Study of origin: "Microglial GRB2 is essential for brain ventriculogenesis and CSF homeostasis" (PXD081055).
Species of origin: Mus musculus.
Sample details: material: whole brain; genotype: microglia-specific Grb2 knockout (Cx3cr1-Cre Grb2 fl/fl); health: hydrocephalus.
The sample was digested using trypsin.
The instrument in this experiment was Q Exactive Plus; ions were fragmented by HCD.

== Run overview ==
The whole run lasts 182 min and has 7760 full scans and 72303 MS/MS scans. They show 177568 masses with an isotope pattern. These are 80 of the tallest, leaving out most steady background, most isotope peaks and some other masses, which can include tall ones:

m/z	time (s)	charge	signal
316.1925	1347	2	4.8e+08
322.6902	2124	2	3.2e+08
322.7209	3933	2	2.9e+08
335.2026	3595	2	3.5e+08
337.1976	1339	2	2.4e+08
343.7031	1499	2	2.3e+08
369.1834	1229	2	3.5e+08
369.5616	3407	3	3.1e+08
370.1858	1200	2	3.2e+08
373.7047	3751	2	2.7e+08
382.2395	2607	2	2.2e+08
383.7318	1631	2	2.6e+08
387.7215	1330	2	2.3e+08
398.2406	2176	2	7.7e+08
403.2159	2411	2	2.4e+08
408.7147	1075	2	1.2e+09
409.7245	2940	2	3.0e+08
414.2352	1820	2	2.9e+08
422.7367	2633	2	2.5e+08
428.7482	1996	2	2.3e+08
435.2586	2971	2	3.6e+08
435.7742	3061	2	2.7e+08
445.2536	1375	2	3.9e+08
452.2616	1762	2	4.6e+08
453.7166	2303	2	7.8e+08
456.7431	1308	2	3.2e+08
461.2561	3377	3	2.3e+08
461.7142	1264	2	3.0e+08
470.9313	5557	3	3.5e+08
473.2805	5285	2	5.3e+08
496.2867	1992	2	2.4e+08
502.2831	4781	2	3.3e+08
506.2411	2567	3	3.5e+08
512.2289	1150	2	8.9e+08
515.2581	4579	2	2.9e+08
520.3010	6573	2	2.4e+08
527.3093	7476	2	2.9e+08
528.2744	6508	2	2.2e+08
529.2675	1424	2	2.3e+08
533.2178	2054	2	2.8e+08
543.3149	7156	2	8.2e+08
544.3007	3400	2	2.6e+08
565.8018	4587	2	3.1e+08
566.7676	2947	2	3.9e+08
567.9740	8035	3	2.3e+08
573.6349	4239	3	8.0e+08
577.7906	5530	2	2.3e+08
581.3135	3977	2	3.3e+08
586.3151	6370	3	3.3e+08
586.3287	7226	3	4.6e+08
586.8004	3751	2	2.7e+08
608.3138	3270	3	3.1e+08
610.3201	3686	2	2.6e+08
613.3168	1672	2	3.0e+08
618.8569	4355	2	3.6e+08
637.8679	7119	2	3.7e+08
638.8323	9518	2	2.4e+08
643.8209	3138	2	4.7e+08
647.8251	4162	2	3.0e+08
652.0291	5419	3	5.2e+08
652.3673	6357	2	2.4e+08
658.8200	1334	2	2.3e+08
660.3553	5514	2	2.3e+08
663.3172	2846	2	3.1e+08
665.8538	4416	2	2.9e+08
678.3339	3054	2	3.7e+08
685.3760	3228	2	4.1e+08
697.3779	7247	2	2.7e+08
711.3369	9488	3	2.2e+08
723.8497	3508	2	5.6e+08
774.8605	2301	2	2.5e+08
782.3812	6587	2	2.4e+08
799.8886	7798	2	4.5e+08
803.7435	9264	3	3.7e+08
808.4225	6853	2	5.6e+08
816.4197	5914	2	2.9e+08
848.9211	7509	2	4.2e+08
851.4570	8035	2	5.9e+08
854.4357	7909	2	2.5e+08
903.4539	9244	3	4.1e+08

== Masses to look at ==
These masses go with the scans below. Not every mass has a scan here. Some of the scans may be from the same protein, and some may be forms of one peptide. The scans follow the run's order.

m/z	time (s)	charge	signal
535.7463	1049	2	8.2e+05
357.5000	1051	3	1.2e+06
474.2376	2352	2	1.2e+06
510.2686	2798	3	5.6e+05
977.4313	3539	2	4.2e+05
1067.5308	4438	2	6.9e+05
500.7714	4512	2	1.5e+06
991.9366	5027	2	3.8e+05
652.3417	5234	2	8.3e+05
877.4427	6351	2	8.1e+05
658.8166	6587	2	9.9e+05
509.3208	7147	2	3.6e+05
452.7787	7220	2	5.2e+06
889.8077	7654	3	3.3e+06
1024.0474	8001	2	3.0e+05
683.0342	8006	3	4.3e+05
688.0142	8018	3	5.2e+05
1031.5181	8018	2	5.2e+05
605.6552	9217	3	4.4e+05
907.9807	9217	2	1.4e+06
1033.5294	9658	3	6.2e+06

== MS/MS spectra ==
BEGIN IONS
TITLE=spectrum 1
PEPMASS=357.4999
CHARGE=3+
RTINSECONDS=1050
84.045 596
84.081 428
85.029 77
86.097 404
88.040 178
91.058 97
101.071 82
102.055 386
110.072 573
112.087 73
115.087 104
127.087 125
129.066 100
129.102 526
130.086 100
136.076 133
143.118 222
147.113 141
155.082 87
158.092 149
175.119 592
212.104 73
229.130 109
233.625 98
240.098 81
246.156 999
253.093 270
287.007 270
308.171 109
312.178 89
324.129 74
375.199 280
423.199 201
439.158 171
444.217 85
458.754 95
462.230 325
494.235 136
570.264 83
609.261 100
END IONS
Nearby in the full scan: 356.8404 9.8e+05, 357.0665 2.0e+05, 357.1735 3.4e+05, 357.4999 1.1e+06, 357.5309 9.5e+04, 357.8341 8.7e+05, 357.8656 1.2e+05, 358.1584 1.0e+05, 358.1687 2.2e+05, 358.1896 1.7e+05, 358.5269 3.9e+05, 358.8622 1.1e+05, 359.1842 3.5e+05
Matched peaks:
m/z 175.119: y(1) +R
m/z 246.156: y(2) +A
m/z 375.199: y(3) +E
m/z 462.230: y(4) +S
m/z 308.171: b(3) +GIH
m/z 423.199: b(4) +D
m/z 212.104: b(4)++
m/z 494.235: b(5) +A
m/z 609.261: b(6) +D
m/z 158.092: y(1)-NH3
m/z 229.130: y(2)-NH3
m/z 444.217: y(4)-H2O
m/z 143.118: a(2)
m/z 253.093: int(HD)
m/z 324.129: int(HDA)
m/z 439.158: int(HDAD)
m/z 84.045: immonium E-H2O
m/z 86.097: immonium L/I
m/z 88.040: immonium D
m/z 102.055: immonium E
m/z 110.072: immonium H
m/z 112.087: immonium R-NH3
Candidate sequences:
1. GIHDADSEAR (confidence 99%)
Source protein: CLIP-associating protein 1 (Clasp1, Q80TV8)

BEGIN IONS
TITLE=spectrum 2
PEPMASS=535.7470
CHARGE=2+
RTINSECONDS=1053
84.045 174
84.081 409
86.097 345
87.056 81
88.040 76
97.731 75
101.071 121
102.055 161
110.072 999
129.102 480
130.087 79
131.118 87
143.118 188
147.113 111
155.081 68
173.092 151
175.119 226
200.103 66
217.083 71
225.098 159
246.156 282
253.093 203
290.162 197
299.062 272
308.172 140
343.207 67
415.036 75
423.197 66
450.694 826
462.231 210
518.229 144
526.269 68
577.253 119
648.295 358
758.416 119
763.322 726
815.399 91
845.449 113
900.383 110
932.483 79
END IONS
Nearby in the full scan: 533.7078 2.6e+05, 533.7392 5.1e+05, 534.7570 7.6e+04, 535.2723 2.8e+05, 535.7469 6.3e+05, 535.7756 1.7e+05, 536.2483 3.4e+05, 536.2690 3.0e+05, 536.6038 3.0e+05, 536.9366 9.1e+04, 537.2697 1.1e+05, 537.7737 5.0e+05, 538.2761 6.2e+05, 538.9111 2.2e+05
Same neutral mass as scan 1, at another charge and at about the same time. The peaks in common include that scan's b(3), b(4), y(1), y(2) and y(4).
Matched peaks:
m/z 175.119: y(1) +R
m/z 246.156: y(2) +A
m/z 462.231: y(4) +SE
m/z 577.253: y(5) +D
m/z 648.295: y(6) +A
m/z 763.322: y(7) +D
m/z 900.383: y(8) +H
m/z 450.694: y(8)++
m/z 308.172: b(3) +GIH
m/z 423.197: b(4) +D
m/z 290.162: b(3)-H2O
m/z 143.118: a(2)
m/z 217.083: int(SE)
m/z 225.098: int(HD-CO)
m/z 253.093: int(HD)
m/z 84.045: immonium E-H2O
m/z 86.097: immonium L/I
m/z 88.040: immonium D
m/z 102.055: immonium E
m/z 110.072: immonium H
Candidate sequences:
1. GIHDADSEAR (confidence 99%)
Source protein: CLIP-associating protein 1 (Clasp1, Q80TV8)

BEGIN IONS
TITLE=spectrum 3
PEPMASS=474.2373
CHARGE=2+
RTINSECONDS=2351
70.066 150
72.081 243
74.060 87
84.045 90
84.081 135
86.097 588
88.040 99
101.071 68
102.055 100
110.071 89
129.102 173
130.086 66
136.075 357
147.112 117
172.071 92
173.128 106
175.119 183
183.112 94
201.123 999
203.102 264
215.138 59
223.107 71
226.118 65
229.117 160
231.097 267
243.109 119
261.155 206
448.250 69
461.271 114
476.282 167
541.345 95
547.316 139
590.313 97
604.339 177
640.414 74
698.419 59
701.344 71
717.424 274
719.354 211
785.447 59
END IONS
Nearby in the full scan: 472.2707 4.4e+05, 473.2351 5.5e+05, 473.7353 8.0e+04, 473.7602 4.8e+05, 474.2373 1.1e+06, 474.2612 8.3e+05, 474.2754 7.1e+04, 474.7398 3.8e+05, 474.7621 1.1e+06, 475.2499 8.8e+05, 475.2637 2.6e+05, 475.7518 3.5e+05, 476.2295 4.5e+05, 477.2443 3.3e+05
Matched peaks:
m/z 147.112: y(1) +K
m/z 261.155: y(2) +N
m/z 461.271: y(4) +SI
m/z 590.313: y(5) +E
m/z 719.354: y(6) +E
m/z 229.117: b(2) +DL
m/z 129.102: y(1)-H2O
m/z 130.086: y(1)-NH3
m/z 701.344: y(6)-H2O
m/z 88.040: a(1)
m/z 201.123: a(2)
m/z 84.045: immonium E-H2O
m/z 84.081: immonium K-NH3
m/z 86.097: immonium L/I
m/z 102.055: immonium E
Candidate sequences:
1. DLEESINK (confidence 99%)
Source protein: CLIP-associating protein 1 (Clasp1, Q80TV8)

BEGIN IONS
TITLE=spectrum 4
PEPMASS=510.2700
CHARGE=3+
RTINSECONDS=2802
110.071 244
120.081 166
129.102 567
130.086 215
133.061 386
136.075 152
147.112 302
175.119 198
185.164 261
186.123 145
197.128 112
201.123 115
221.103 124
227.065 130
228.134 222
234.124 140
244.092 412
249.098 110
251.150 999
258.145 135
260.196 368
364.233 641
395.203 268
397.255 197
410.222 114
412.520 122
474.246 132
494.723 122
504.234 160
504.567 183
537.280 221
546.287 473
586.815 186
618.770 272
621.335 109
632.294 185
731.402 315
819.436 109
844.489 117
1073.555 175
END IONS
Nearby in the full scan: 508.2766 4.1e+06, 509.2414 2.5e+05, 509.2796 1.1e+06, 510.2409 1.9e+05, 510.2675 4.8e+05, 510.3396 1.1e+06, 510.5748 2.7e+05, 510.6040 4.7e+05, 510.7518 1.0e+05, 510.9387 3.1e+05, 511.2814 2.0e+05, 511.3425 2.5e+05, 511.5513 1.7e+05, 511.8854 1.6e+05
Matched peaks:
m/z 147.112: y(1) +K
m/z 546.287: y(5)
m/z 731.402: y(7) +GK
m/z 844.489: y(8) +I
m/z 1073.555: y(10) +ND
m/z 537.280: y(10)++
m/z 586.815: y(11)++ +V
m/z 244.092: b(2) +DQ
m/z 129.102: y(1)-H2O
m/z 130.086: y(1)-NH3
m/z 258.145: y(2)-NH3
m/z 227.065: b(2)-NH3
Candidate sequences:
1. DQLVNDIGKPSSQK (confidence 99%)
Source protein: Diacylglycerol kinase eta (Dgkh, D3YXJ0)

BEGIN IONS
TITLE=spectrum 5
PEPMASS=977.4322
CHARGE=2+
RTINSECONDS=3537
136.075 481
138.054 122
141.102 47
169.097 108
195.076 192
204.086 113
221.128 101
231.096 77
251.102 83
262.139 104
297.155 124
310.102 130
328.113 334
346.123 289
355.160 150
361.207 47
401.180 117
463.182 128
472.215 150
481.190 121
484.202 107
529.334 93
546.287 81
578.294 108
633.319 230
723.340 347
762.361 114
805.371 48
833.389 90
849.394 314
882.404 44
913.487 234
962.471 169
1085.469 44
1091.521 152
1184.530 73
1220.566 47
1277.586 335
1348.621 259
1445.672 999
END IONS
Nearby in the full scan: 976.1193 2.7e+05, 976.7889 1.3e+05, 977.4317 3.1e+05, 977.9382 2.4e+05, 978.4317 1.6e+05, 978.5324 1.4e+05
Matched peaks:
m/z 262.139: y(2) +DK
m/z 361.207: y(3) +V
m/z 546.287: y(5) +GQ
m/z 633.319: y(6) +S
m/z 762.361: y(7) +E
m/z 849.394: y(8) +S
m/z 962.471: y(9) +L
m/z 1091.521: y(10) +E
m/z 1220.566: y(11) +E
m/z 1277.586: y(12) +G
m/z 1348.621: y(13) +A
m/z 1445.672: y(14) +P
m/z 723.340: y(14)++
m/z 231.096: b(2) +ET
m/z 346.123: b(3) +D
m/z 328.113: b(3)-H2O
m/z 141.102: int(PA-CO)
m/z 169.097: int(PA)
m/z 355.160: int(PAGE)
m/z 484.202: int(PAGEE)
m/z 136.075: immonium Y
Candidate sequences:
1. ETDYPAGEELSESGQVDK (confidence 99%)
Source protein: C-Jun-amino-terminal kinase-interacting protein 4 (Spag9, Q58A65)

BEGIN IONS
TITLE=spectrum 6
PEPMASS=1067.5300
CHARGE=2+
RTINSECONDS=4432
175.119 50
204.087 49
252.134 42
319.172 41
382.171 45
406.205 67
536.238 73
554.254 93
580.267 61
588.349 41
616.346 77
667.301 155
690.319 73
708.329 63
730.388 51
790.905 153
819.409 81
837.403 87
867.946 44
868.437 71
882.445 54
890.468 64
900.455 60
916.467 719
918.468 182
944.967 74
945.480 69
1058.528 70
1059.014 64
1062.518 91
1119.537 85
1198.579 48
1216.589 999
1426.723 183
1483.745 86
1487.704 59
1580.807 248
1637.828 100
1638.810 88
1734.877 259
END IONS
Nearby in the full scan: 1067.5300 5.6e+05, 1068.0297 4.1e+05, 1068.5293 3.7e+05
Matched peaks:
m/z 175.119: y(1) +R
m/z 319.172: y(3) +GS
m/z 406.205: y(4) +S
m/z 580.267: y(6) +SS
m/z 667.301: y(7) +S
m/z 837.403: y(9) +GL
m/z 1062.518: y(11) +PQ
m/z 1119.537: y(12) +G
m/z 1216.589: y(13) +P
m/z 1426.723: y(15) +PL
m/z 1483.745: y(16) +G
m/z 1580.807: y(17) +P
m/z 790.905: y(17)++
m/z 1637.828: y(18) +G
m/z 819.409: y(18)++
m/z 1734.877: y(19) +P
m/z 867.946: y(19)++
m/z 916.467: y(20)++ +P
m/z 944.967: y(21)++ +G
m/z 554.254: b(7)
m/z 708.329: b(9) +PG
m/z 918.468: b(11) +PL
m/z 1198.579: y(13)-H2O
m/z 382.171: b(5)-H2O
m/z 536.238: b(7)-H2O
m/z 690.319: b(9)-H2O
m/z 900.455: b(11)-H2O
m/z 890.468: a(11)
m/z 1058.528: p-H2O++
m/z 1059.014: p-NH3++
m/z 252.134: int(GPP)
Candidate sequences:
1. STGGPPGPGPLPGPQGLSSSSGSR (confidence 99%)
Source protein: Arf-GAP with GTPase, ANK repeat and PH domain-containing protein 2 (Agap2, Q3UHD9)

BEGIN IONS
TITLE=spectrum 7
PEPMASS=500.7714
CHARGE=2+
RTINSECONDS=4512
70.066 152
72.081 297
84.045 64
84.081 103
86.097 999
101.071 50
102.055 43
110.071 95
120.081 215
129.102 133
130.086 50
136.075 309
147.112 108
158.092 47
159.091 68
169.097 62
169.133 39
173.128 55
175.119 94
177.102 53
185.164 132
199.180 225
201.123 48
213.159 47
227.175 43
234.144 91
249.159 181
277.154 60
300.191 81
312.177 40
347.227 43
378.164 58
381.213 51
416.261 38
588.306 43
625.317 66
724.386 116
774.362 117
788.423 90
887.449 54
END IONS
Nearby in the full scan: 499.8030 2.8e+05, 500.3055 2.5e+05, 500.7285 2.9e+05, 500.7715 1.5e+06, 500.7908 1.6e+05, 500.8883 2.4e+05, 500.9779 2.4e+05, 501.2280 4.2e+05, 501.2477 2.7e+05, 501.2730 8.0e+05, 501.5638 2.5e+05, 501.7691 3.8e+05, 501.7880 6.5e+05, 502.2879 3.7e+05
Matched peaks:
m/z 147.112: y(1) +K
m/z 234.144: y(2) +S
m/z 347.227: y(3) +L
m/z 625.317: y(5) +YD
m/z 724.386: y(6) +V
m/z 887.449: y(7) +Y
m/z 277.154: b(2) +LY
m/z 129.102: y(1)-H2O
m/z 130.086: y(1)-NH3
m/z 249.159: a(2)
m/z 173.128: int(LS-CO)
m/z 201.123: int(LS)
m/z 378.164: int(VYD)
m/z 72.081: immonium V
m/z 84.081: immonium K-NH3
m/z 86.097: immonium L/I
m/z 136.075: immonium Y
Candidate sequences:
1. LYVYDLSK (confidence 90%)
Source protein: Desumoylating isopeptidase 1 (Desi1, Q9CQT7)

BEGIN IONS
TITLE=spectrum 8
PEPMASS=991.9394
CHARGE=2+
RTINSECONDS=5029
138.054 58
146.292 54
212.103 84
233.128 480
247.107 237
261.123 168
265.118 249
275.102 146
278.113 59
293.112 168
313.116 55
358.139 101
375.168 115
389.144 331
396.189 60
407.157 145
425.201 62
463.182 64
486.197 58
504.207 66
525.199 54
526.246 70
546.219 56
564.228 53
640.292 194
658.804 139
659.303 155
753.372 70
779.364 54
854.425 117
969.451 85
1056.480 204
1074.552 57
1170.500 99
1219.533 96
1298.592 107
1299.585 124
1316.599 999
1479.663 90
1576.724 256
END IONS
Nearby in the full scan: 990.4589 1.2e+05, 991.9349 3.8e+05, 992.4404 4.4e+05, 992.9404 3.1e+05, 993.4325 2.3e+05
Matched peaks:
m/z 425.201: y(3) +YDK
m/z 526.246: y(4) +T
m/z 640.292: y(5) +N
m/z 753.372: y(6) +I
m/z 854.425: y(7) +T
m/z 969.451: y(8) +D
m/z 1056.480: y(9) +S
m/z 1219.533: y(10) +Y
m/z 1316.599: y(11) +P
m/z 658.804: y(11)++
m/z 1479.663: y(12) +Y
m/z 1576.724: y(13) +P
m/z 293.112: b(2) +EY
m/z 407.157: b(3) +N
m/z 504.207: b(4) +P
m/z 1298.592: y(11)-H2O
m/z 1299.585: y(11)-NH3
m/z 275.102: b(2)-H2O
m/z 389.144: b(3)-H2O
m/z 486.197: b(4)-H2O
m/z 265.118: a(2)
m/z 212.103: int(NP)
m/z 233.128: int(PY-CO)
m/z 261.123: int(PY)
m/z 278.113: int(YN)
m/z 375.168: int(YNP)
m/z 463.182: int(PYSD)
m/z 564.228: int(PYSDT)
m/z 659.303: y(11)++ isotope
Candidate sequences:
1. EYNPYPYSDTINTYDK (confidence 99%)
Source protein: CLIP-associating protein 1 (Clasp1, Q80TV8)

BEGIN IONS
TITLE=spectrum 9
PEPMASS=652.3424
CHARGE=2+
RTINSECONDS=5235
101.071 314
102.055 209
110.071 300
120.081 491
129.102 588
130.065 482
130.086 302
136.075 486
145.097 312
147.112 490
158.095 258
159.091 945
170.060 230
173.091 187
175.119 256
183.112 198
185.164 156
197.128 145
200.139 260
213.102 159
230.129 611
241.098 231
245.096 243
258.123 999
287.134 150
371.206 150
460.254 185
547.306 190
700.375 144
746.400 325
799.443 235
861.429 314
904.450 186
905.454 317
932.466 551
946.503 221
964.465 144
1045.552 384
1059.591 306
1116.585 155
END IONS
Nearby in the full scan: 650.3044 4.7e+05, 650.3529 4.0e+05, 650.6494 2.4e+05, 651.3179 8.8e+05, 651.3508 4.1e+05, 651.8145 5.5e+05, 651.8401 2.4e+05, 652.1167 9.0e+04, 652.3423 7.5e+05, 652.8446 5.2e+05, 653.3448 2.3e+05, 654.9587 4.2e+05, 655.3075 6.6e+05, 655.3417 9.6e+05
Matched peaks:
m/z 147.112: y(1) +K
m/z 946.503: y(8)
m/z 173.091: b(2) +TA
m/z 287.134: b(3) +N
m/z 129.102: y(1)-H2O
m/z 130.086: y(1)-NH3
m/z 145.097: a(2)
m/z 102.055: immonium E
Candidate sequences:
1. TANASLEEIIDK (confidence 90%)
Source protein: Intermembrane lipid transfer protein VPS13C (Vps13c, Q8BX70)
Further peaks fit a co-eluting peptide: WAIADAQSAIEK, 2+, precursor 651.84. Ions: b(2) 258.123, b(3) 371.206, y(5) 547.306, y(7) 746.400, y(8) 861.429, y(9) 932.466, y(10) 1045.552, y(11) 1116.585

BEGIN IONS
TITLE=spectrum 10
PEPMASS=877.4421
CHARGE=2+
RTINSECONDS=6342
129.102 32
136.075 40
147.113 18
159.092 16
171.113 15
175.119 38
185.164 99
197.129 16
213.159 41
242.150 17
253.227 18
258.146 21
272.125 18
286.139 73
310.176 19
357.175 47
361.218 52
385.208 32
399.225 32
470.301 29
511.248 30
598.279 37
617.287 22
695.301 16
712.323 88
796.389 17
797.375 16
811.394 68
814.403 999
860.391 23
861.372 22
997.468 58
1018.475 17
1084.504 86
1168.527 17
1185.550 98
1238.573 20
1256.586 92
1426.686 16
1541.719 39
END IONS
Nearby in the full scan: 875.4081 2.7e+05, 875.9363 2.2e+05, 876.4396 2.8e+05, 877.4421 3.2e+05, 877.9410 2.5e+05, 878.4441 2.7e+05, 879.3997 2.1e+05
Matched peaks:
m/z 147.113: y(1) +K
m/z 310.176: y(2) +Y
m/z 511.248: y(4) +SN
m/z 598.279: y(5) +S
m/z 712.323: y(6) +N
m/z 811.394: y(7) +V
m/z 997.468: y(8) +W
m/z 1084.504: y(9) +S
m/z 1185.550: y(10) +T
m/z 1256.586: y(11) +A
m/z 1426.686: y(13) +GL
m/z 1541.719: y(14) +D
m/z 213.159: b(2) +LV
m/z 385.208: b(4) +DG
m/z 129.102: y(1)-H2O
m/z 695.301: y(6)-NH3
m/z 1168.527: y(10)-NH3
m/z 1238.573: y(11)-H2O
m/z 185.164: a(2)
m/z 242.150: int(GLA)
m/z 272.125: int(VDG)
m/z 286.139: int(DGL)
m/z 357.175: int(DGLA)
m/z 136.075: immonium Y
m/z 159.092: immonium W
Candidate sequences:
1. LVDGLATSWVNSSNYK (confidence 99%)
Source protein: CLIP-associating protein 1 (Clasp1, Q80TV8)

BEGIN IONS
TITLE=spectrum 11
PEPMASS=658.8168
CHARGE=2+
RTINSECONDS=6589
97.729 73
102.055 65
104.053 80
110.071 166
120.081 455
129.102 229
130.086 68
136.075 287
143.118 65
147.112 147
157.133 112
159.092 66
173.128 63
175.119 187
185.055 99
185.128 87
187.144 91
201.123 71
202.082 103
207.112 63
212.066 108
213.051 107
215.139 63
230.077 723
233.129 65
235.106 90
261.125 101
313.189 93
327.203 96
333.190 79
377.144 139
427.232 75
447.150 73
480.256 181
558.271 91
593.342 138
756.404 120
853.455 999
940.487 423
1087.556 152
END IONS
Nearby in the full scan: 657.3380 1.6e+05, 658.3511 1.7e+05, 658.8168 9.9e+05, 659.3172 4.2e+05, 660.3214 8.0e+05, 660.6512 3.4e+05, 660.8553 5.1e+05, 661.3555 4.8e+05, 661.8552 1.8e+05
Matched peaks:
m/z 175.119: y(1) +R
m/z 333.190: y(3) +AS
m/z 480.256: y(4) +F
m/z 593.342: y(5) +L
m/z 756.404: y(6) +Y
m/z 853.455: y(7) +P
m/z 427.232: y(7)++
m/z 940.487: y(8) +S
m/z 1087.556: y(9) +F
m/z 230.077: b(2) +DN
m/z 377.144: b(3) +F
m/z 212.066: b(2)-H2O
m/z 213.051: b(2)-NH3
m/z 447.150: b(4)-NH3
m/z 202.082: a(2)
m/z 207.112: int(FS-CO)
m/z 233.129: int(PY-CO)
m/z 235.106: int(FS)
m/z 261.125: int(PY)
m/z 120.081: immonium F
m/z 136.075: immonium Y
Candidate sequences:
1. DNFSPYLFASR (confidence 99%)
Source protein: Isoform 2 of Phospholipid phosphatase-related protein type 2 (Plppr2, Q8VCY8-2) (or a close relative)

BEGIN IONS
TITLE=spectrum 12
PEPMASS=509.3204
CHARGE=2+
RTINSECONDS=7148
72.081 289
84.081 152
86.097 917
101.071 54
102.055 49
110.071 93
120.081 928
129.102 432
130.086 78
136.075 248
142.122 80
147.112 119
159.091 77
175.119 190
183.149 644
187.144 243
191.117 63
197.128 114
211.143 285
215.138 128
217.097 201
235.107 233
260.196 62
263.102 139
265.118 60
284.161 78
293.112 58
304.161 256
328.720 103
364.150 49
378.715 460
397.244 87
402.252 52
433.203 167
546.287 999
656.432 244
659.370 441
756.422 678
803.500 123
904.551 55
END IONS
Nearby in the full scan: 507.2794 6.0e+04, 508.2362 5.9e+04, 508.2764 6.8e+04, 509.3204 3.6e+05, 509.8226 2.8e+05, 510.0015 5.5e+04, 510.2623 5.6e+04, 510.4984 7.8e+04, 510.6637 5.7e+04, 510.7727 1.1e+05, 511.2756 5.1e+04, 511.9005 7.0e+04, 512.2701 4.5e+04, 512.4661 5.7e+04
Matched peaks:
m/z 147.112: y(1) +K
m/z 260.196: y(2) +L
m/z 656.432: y(6)
m/z 328.720: y(6)++
m/z 803.500: y(7) +F
m/z 402.252: y(7)++
m/z 904.551: y(8) +T
m/z 215.138: b(2) +IT
m/z 546.287: b(5) +FPS
m/z 129.102: y(1)-H2O
m/z 130.086: y(1)-NH3
m/z 197.128: b(2)-H2O
m/z 187.144: a(2)
m/z 284.161: int(PSV)
m/z 397.244: int(PSVI)
m/z 72.081: immonium V
m/z 84.081: immonium K-NH3
m/z 86.097: immonium L/I
m/z 120.081: immonium F
Candidate sequences:
1. ITFPSVILK (confidence 99%)
Source protein: NADH dehydrogenase [ubiquinone] 1 beta subcomplex subunit 3 (Ndufb3, Q9CQZ6)

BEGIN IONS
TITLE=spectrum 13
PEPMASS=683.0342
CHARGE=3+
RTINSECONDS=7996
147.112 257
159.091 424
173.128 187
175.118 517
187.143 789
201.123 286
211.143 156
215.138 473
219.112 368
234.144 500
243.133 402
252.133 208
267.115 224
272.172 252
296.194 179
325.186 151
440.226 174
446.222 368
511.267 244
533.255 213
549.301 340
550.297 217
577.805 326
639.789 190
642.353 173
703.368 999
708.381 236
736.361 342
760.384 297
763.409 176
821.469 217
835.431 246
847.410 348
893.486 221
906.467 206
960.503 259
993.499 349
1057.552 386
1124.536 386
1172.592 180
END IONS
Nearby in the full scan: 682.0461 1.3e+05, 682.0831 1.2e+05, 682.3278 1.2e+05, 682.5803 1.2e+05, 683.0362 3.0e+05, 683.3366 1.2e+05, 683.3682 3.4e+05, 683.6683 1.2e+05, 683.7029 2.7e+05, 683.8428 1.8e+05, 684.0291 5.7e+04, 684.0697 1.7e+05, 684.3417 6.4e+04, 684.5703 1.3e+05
Matched peaks:
m/z 147.112: y(1) +K
m/z 234.144: y(2) +S
m/z 446.222: y(4) +PD
m/z 533.255: y(5) +S
m/z 703.368: y(7) +GL
m/z 760.384: y(8) +G
m/z 847.410: y(9) +S
m/z 960.503: y(10) +L
m/z 1057.552: y(11) +P
m/z 577.805: y(12)++ +P
m/z 201.123: b(2) +LS
m/z 642.353: b(6)
m/z 893.486: b(9) +PPG
m/z 296.194: b(3)-H2O
m/z 173.128: a(2)
m/z 211.143: int(PL)
m/z 252.133: int(PPG)
m/z 549.301: int(PGPPLS)
m/z 159.091: immonium W
Candidate sequences:
1. LSLWAAPPGPPLSGGLSPDSK (confidence 99%)
Source protein: Arf-GAP with GTPase, ANK repeat and PH domain-containing protein 2 (Agap2, Q3UHD9)

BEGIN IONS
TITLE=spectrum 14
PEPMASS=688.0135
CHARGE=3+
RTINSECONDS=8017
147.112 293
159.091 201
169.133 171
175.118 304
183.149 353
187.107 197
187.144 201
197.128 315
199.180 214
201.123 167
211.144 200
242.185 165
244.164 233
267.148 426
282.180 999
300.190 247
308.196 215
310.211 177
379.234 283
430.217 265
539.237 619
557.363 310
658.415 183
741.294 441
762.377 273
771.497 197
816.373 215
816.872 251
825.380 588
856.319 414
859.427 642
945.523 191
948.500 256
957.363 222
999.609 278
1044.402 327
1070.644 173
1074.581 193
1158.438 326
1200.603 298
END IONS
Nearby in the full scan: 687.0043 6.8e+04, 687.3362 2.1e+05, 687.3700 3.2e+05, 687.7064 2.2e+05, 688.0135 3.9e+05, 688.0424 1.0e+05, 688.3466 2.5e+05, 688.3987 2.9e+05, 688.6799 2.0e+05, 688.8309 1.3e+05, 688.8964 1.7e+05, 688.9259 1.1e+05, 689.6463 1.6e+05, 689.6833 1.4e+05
Matched peaks:
m/z 175.118: y(1) +R
m/z 539.237: y(4) +GFC[Carbamidomethyl]
m/z 741.294: y(6) +SD
m/z 856.319: y(7) +D
m/z 957.363: y(8) +T
m/z 1044.402: y(9) +S
m/z 1158.438: y(10) +N
m/z 825.380: y(15)++
m/z 187.107: b(2) +VS
m/z 300.190: b(3) +I
m/z 816.373: y(15)-H2O++
m/z 816.872: y(15)-NH3++
m/z 282.180: b(3)-H2O
m/z 183.149: int(IP-CO)
m/z 201.123: int(SI)
m/z 211.144: int(IP)
m/z 308.196: int(IPP)
m/z 379.234: int(PPIA)
Candidate sequences:
1. VSIIPPIALNSTDSDGFC[Carbamidomethyl]R (confidence 99%)
Source protein: Diacylglycerol kinase eta (Dgkh, D3YXJ0)

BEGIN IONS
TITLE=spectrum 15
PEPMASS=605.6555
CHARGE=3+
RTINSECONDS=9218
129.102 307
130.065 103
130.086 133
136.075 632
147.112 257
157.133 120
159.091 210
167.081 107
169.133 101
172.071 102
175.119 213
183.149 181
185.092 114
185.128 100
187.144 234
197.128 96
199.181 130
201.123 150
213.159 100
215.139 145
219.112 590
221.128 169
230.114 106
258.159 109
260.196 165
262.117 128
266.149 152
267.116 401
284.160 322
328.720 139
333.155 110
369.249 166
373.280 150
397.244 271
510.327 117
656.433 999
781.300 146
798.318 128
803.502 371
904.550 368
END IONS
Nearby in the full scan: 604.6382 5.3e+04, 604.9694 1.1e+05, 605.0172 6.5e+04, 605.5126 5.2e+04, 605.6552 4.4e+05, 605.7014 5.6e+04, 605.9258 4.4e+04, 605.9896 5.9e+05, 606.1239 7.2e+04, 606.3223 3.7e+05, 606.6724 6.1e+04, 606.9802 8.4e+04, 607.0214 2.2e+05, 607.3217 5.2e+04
Against scan 12, this peptide measures about 797.32 Da heavier. The peaks in common include that scan's y(1), y(2), y(6), y(6)++, y(7) and y(8).
Matched peaks:
m/z 147.112: y(1) +K
m/z 260.196: y(2) +L
m/z 373.280: y(3) +I
m/z 187.144: y(3)++
m/z 656.433: y(6) +PSV
m/z 328.720: y(6)++
m/z 803.502: y(7) +F
m/z 904.550: y(8) +T
m/z 798.318: b(8)
m/z 129.102: y(1)-H2O
m/z 130.086: y(1)-NH3
m/z 781.300: b(8)-NH3
m/z 267.116: a(2)
m/z 167.081: int(PS-H2O)
m/z 172.071: int(GN)
m/z 185.092: int(PS)
m/z 197.128: int(IT-H2O)
m/z 213.159: int(VI)
m/z 215.139: int(IT)
m/z 219.112: int(FA)
m/z 262.117: int(GGF)
m/z 266.149: int(PSV-H2O)
m/z 284.160: int(PSV)
m/z 333.155: int(GGFA)
m/z 397.244: int(PSVI)
m/z 510.327: int(PSVIL)
m/z 136.075: immonium Y
Candidate sequences:
1. YMGGFAGNITFPSVILK (confidence 90%)
Source protein: NADH dehydrogenase [ubiquinone] 1 beta subcomplex subunit 3 (Ndufb3, Q9CQZ6)

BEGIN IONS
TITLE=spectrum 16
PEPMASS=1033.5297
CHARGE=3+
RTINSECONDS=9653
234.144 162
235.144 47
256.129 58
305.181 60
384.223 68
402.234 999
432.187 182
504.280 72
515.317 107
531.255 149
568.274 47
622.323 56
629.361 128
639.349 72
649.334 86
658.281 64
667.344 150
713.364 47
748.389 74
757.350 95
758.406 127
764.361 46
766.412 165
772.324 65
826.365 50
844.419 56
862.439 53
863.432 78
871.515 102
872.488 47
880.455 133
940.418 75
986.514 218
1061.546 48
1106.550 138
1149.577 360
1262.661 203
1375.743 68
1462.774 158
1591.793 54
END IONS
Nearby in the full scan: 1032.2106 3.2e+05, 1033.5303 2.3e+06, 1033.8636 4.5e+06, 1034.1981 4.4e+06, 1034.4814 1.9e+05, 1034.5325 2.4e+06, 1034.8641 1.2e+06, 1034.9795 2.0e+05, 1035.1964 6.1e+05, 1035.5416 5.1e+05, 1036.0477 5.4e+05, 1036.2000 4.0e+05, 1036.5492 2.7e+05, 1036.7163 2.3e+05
Matched peaks:
m/z 234.144: y(2) +SK
m/z 305.181: y(3) +A
m/z 402.234: y(4) +P
m/z 515.317: y(5) +L
m/z 629.361: y(6) +N
m/z 758.406: y(7) +E
m/z 986.514: y(9) +DL
m/z 1149.577: y(10) +Y
m/z 1262.661: y(11) +L
m/z 1375.743: y(12) +L
m/z 1462.774: y(13) +S
m/z 1061.546: y(19)++
m/z 667.344: b(6)
m/z 766.412: b(7) +V
m/z 880.455: b(8) +N
m/z 1106.550: b(10) +PE
m/z 384.223: y(4)-H2O
m/z 649.334: b(6)-H2O
m/z 862.439: b(8)-H2O
m/z 863.432: b(8)-NH3
m/z 235.144: a(2)
m/z 639.349: a(6)
m/z 256.129: int(PAS)
m/z 432.187: int(PGYN)
m/z 531.255: int(PGYNV)
m/z 658.281: int(PEPGYN)
Candidate sequences:
1. VYGSFLVNPEPGYNVSLLYDLENLPASK (confidence 99%)
Source protein: Actin-related protein 2/3 complex subunit 2 (Arpc2, Q9CVB6)

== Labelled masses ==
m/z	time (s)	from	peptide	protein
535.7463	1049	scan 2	GIHDADSEAR	Clasp1
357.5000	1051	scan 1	GIHDADSEAR	Clasp1
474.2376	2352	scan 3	DLEESINK	Clasp1
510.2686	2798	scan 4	DQLVNDIGKPSSQK	Dgkh
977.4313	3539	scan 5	ETDYPAGEELSESGQVDK	Spag9
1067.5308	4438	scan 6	STGGPPGPGPLPGPQGLSSSSGSR	Agap2
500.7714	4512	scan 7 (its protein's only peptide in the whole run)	LYVYDLSK	Desi1 (rests on one peptide)
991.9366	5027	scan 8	EYNPYPYSDTINTYDK	Clasp1
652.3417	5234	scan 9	TANASLEEIIDK	Vps13c
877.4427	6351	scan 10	LVDGLATSWVNSSNYK	Clasp1
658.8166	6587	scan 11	DNFSPYLFASR	Plppr2 (or a close relative)
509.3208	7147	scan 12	ITFPSVILK	Ndufb3
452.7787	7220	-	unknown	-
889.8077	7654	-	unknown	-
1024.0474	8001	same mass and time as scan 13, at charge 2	LSLWAAPPGPPLSGGLSPDSK	Agap2
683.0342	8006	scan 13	LSLWAAPPGPPLSGGLSPDSK	Agap2
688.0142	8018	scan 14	VSIIPPIALNSTDSDGFC[Carbamidomethyl]R	Dgkh
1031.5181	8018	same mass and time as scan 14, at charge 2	VSIIPPIALNSTDSDGFC[Carbamidomethyl]R	Dgkh
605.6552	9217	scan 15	YMGGFAGNITFPSVILK	Ndufb3
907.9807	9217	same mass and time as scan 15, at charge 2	YMGGFAGNITFPSVILK	Ndufb3
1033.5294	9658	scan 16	VYGSFLVNPEPGYNVSLLYDLENLPASK	Arpc2

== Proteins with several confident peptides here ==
- Scans 1, 2, 3, 8 and 10: 4 peptides of CLIP-associating protein 1 (Clasp1, Q80TV8). These scans cover residues 50-65, 319-326, 494-503 and 1260-1275 of its 1535 residues.
- Scans 4 and 14: 2 peptides of Diacylglycerol kinase eta (Dgkh, D3YXJ0). These scans cover residues 302-320 and 594-607 of its 1211 residues.
- Scans 6 and 13: 2 peptides of Arf-GAP with GTPase, ANK repeat and PH domain-containing protein 2 (Agap2, Q3UHD9). These scans cover residues 112-132 and 349-372 of its 1186 residues.
- Scans 12 and 15: 2 peptides of NADH dehydrogenase [ubiquinone] 1 beta subcomplex subunit 3 (Ndufb3, Q9CQZ6). These scans cover residues 59-75 of its 104 residues.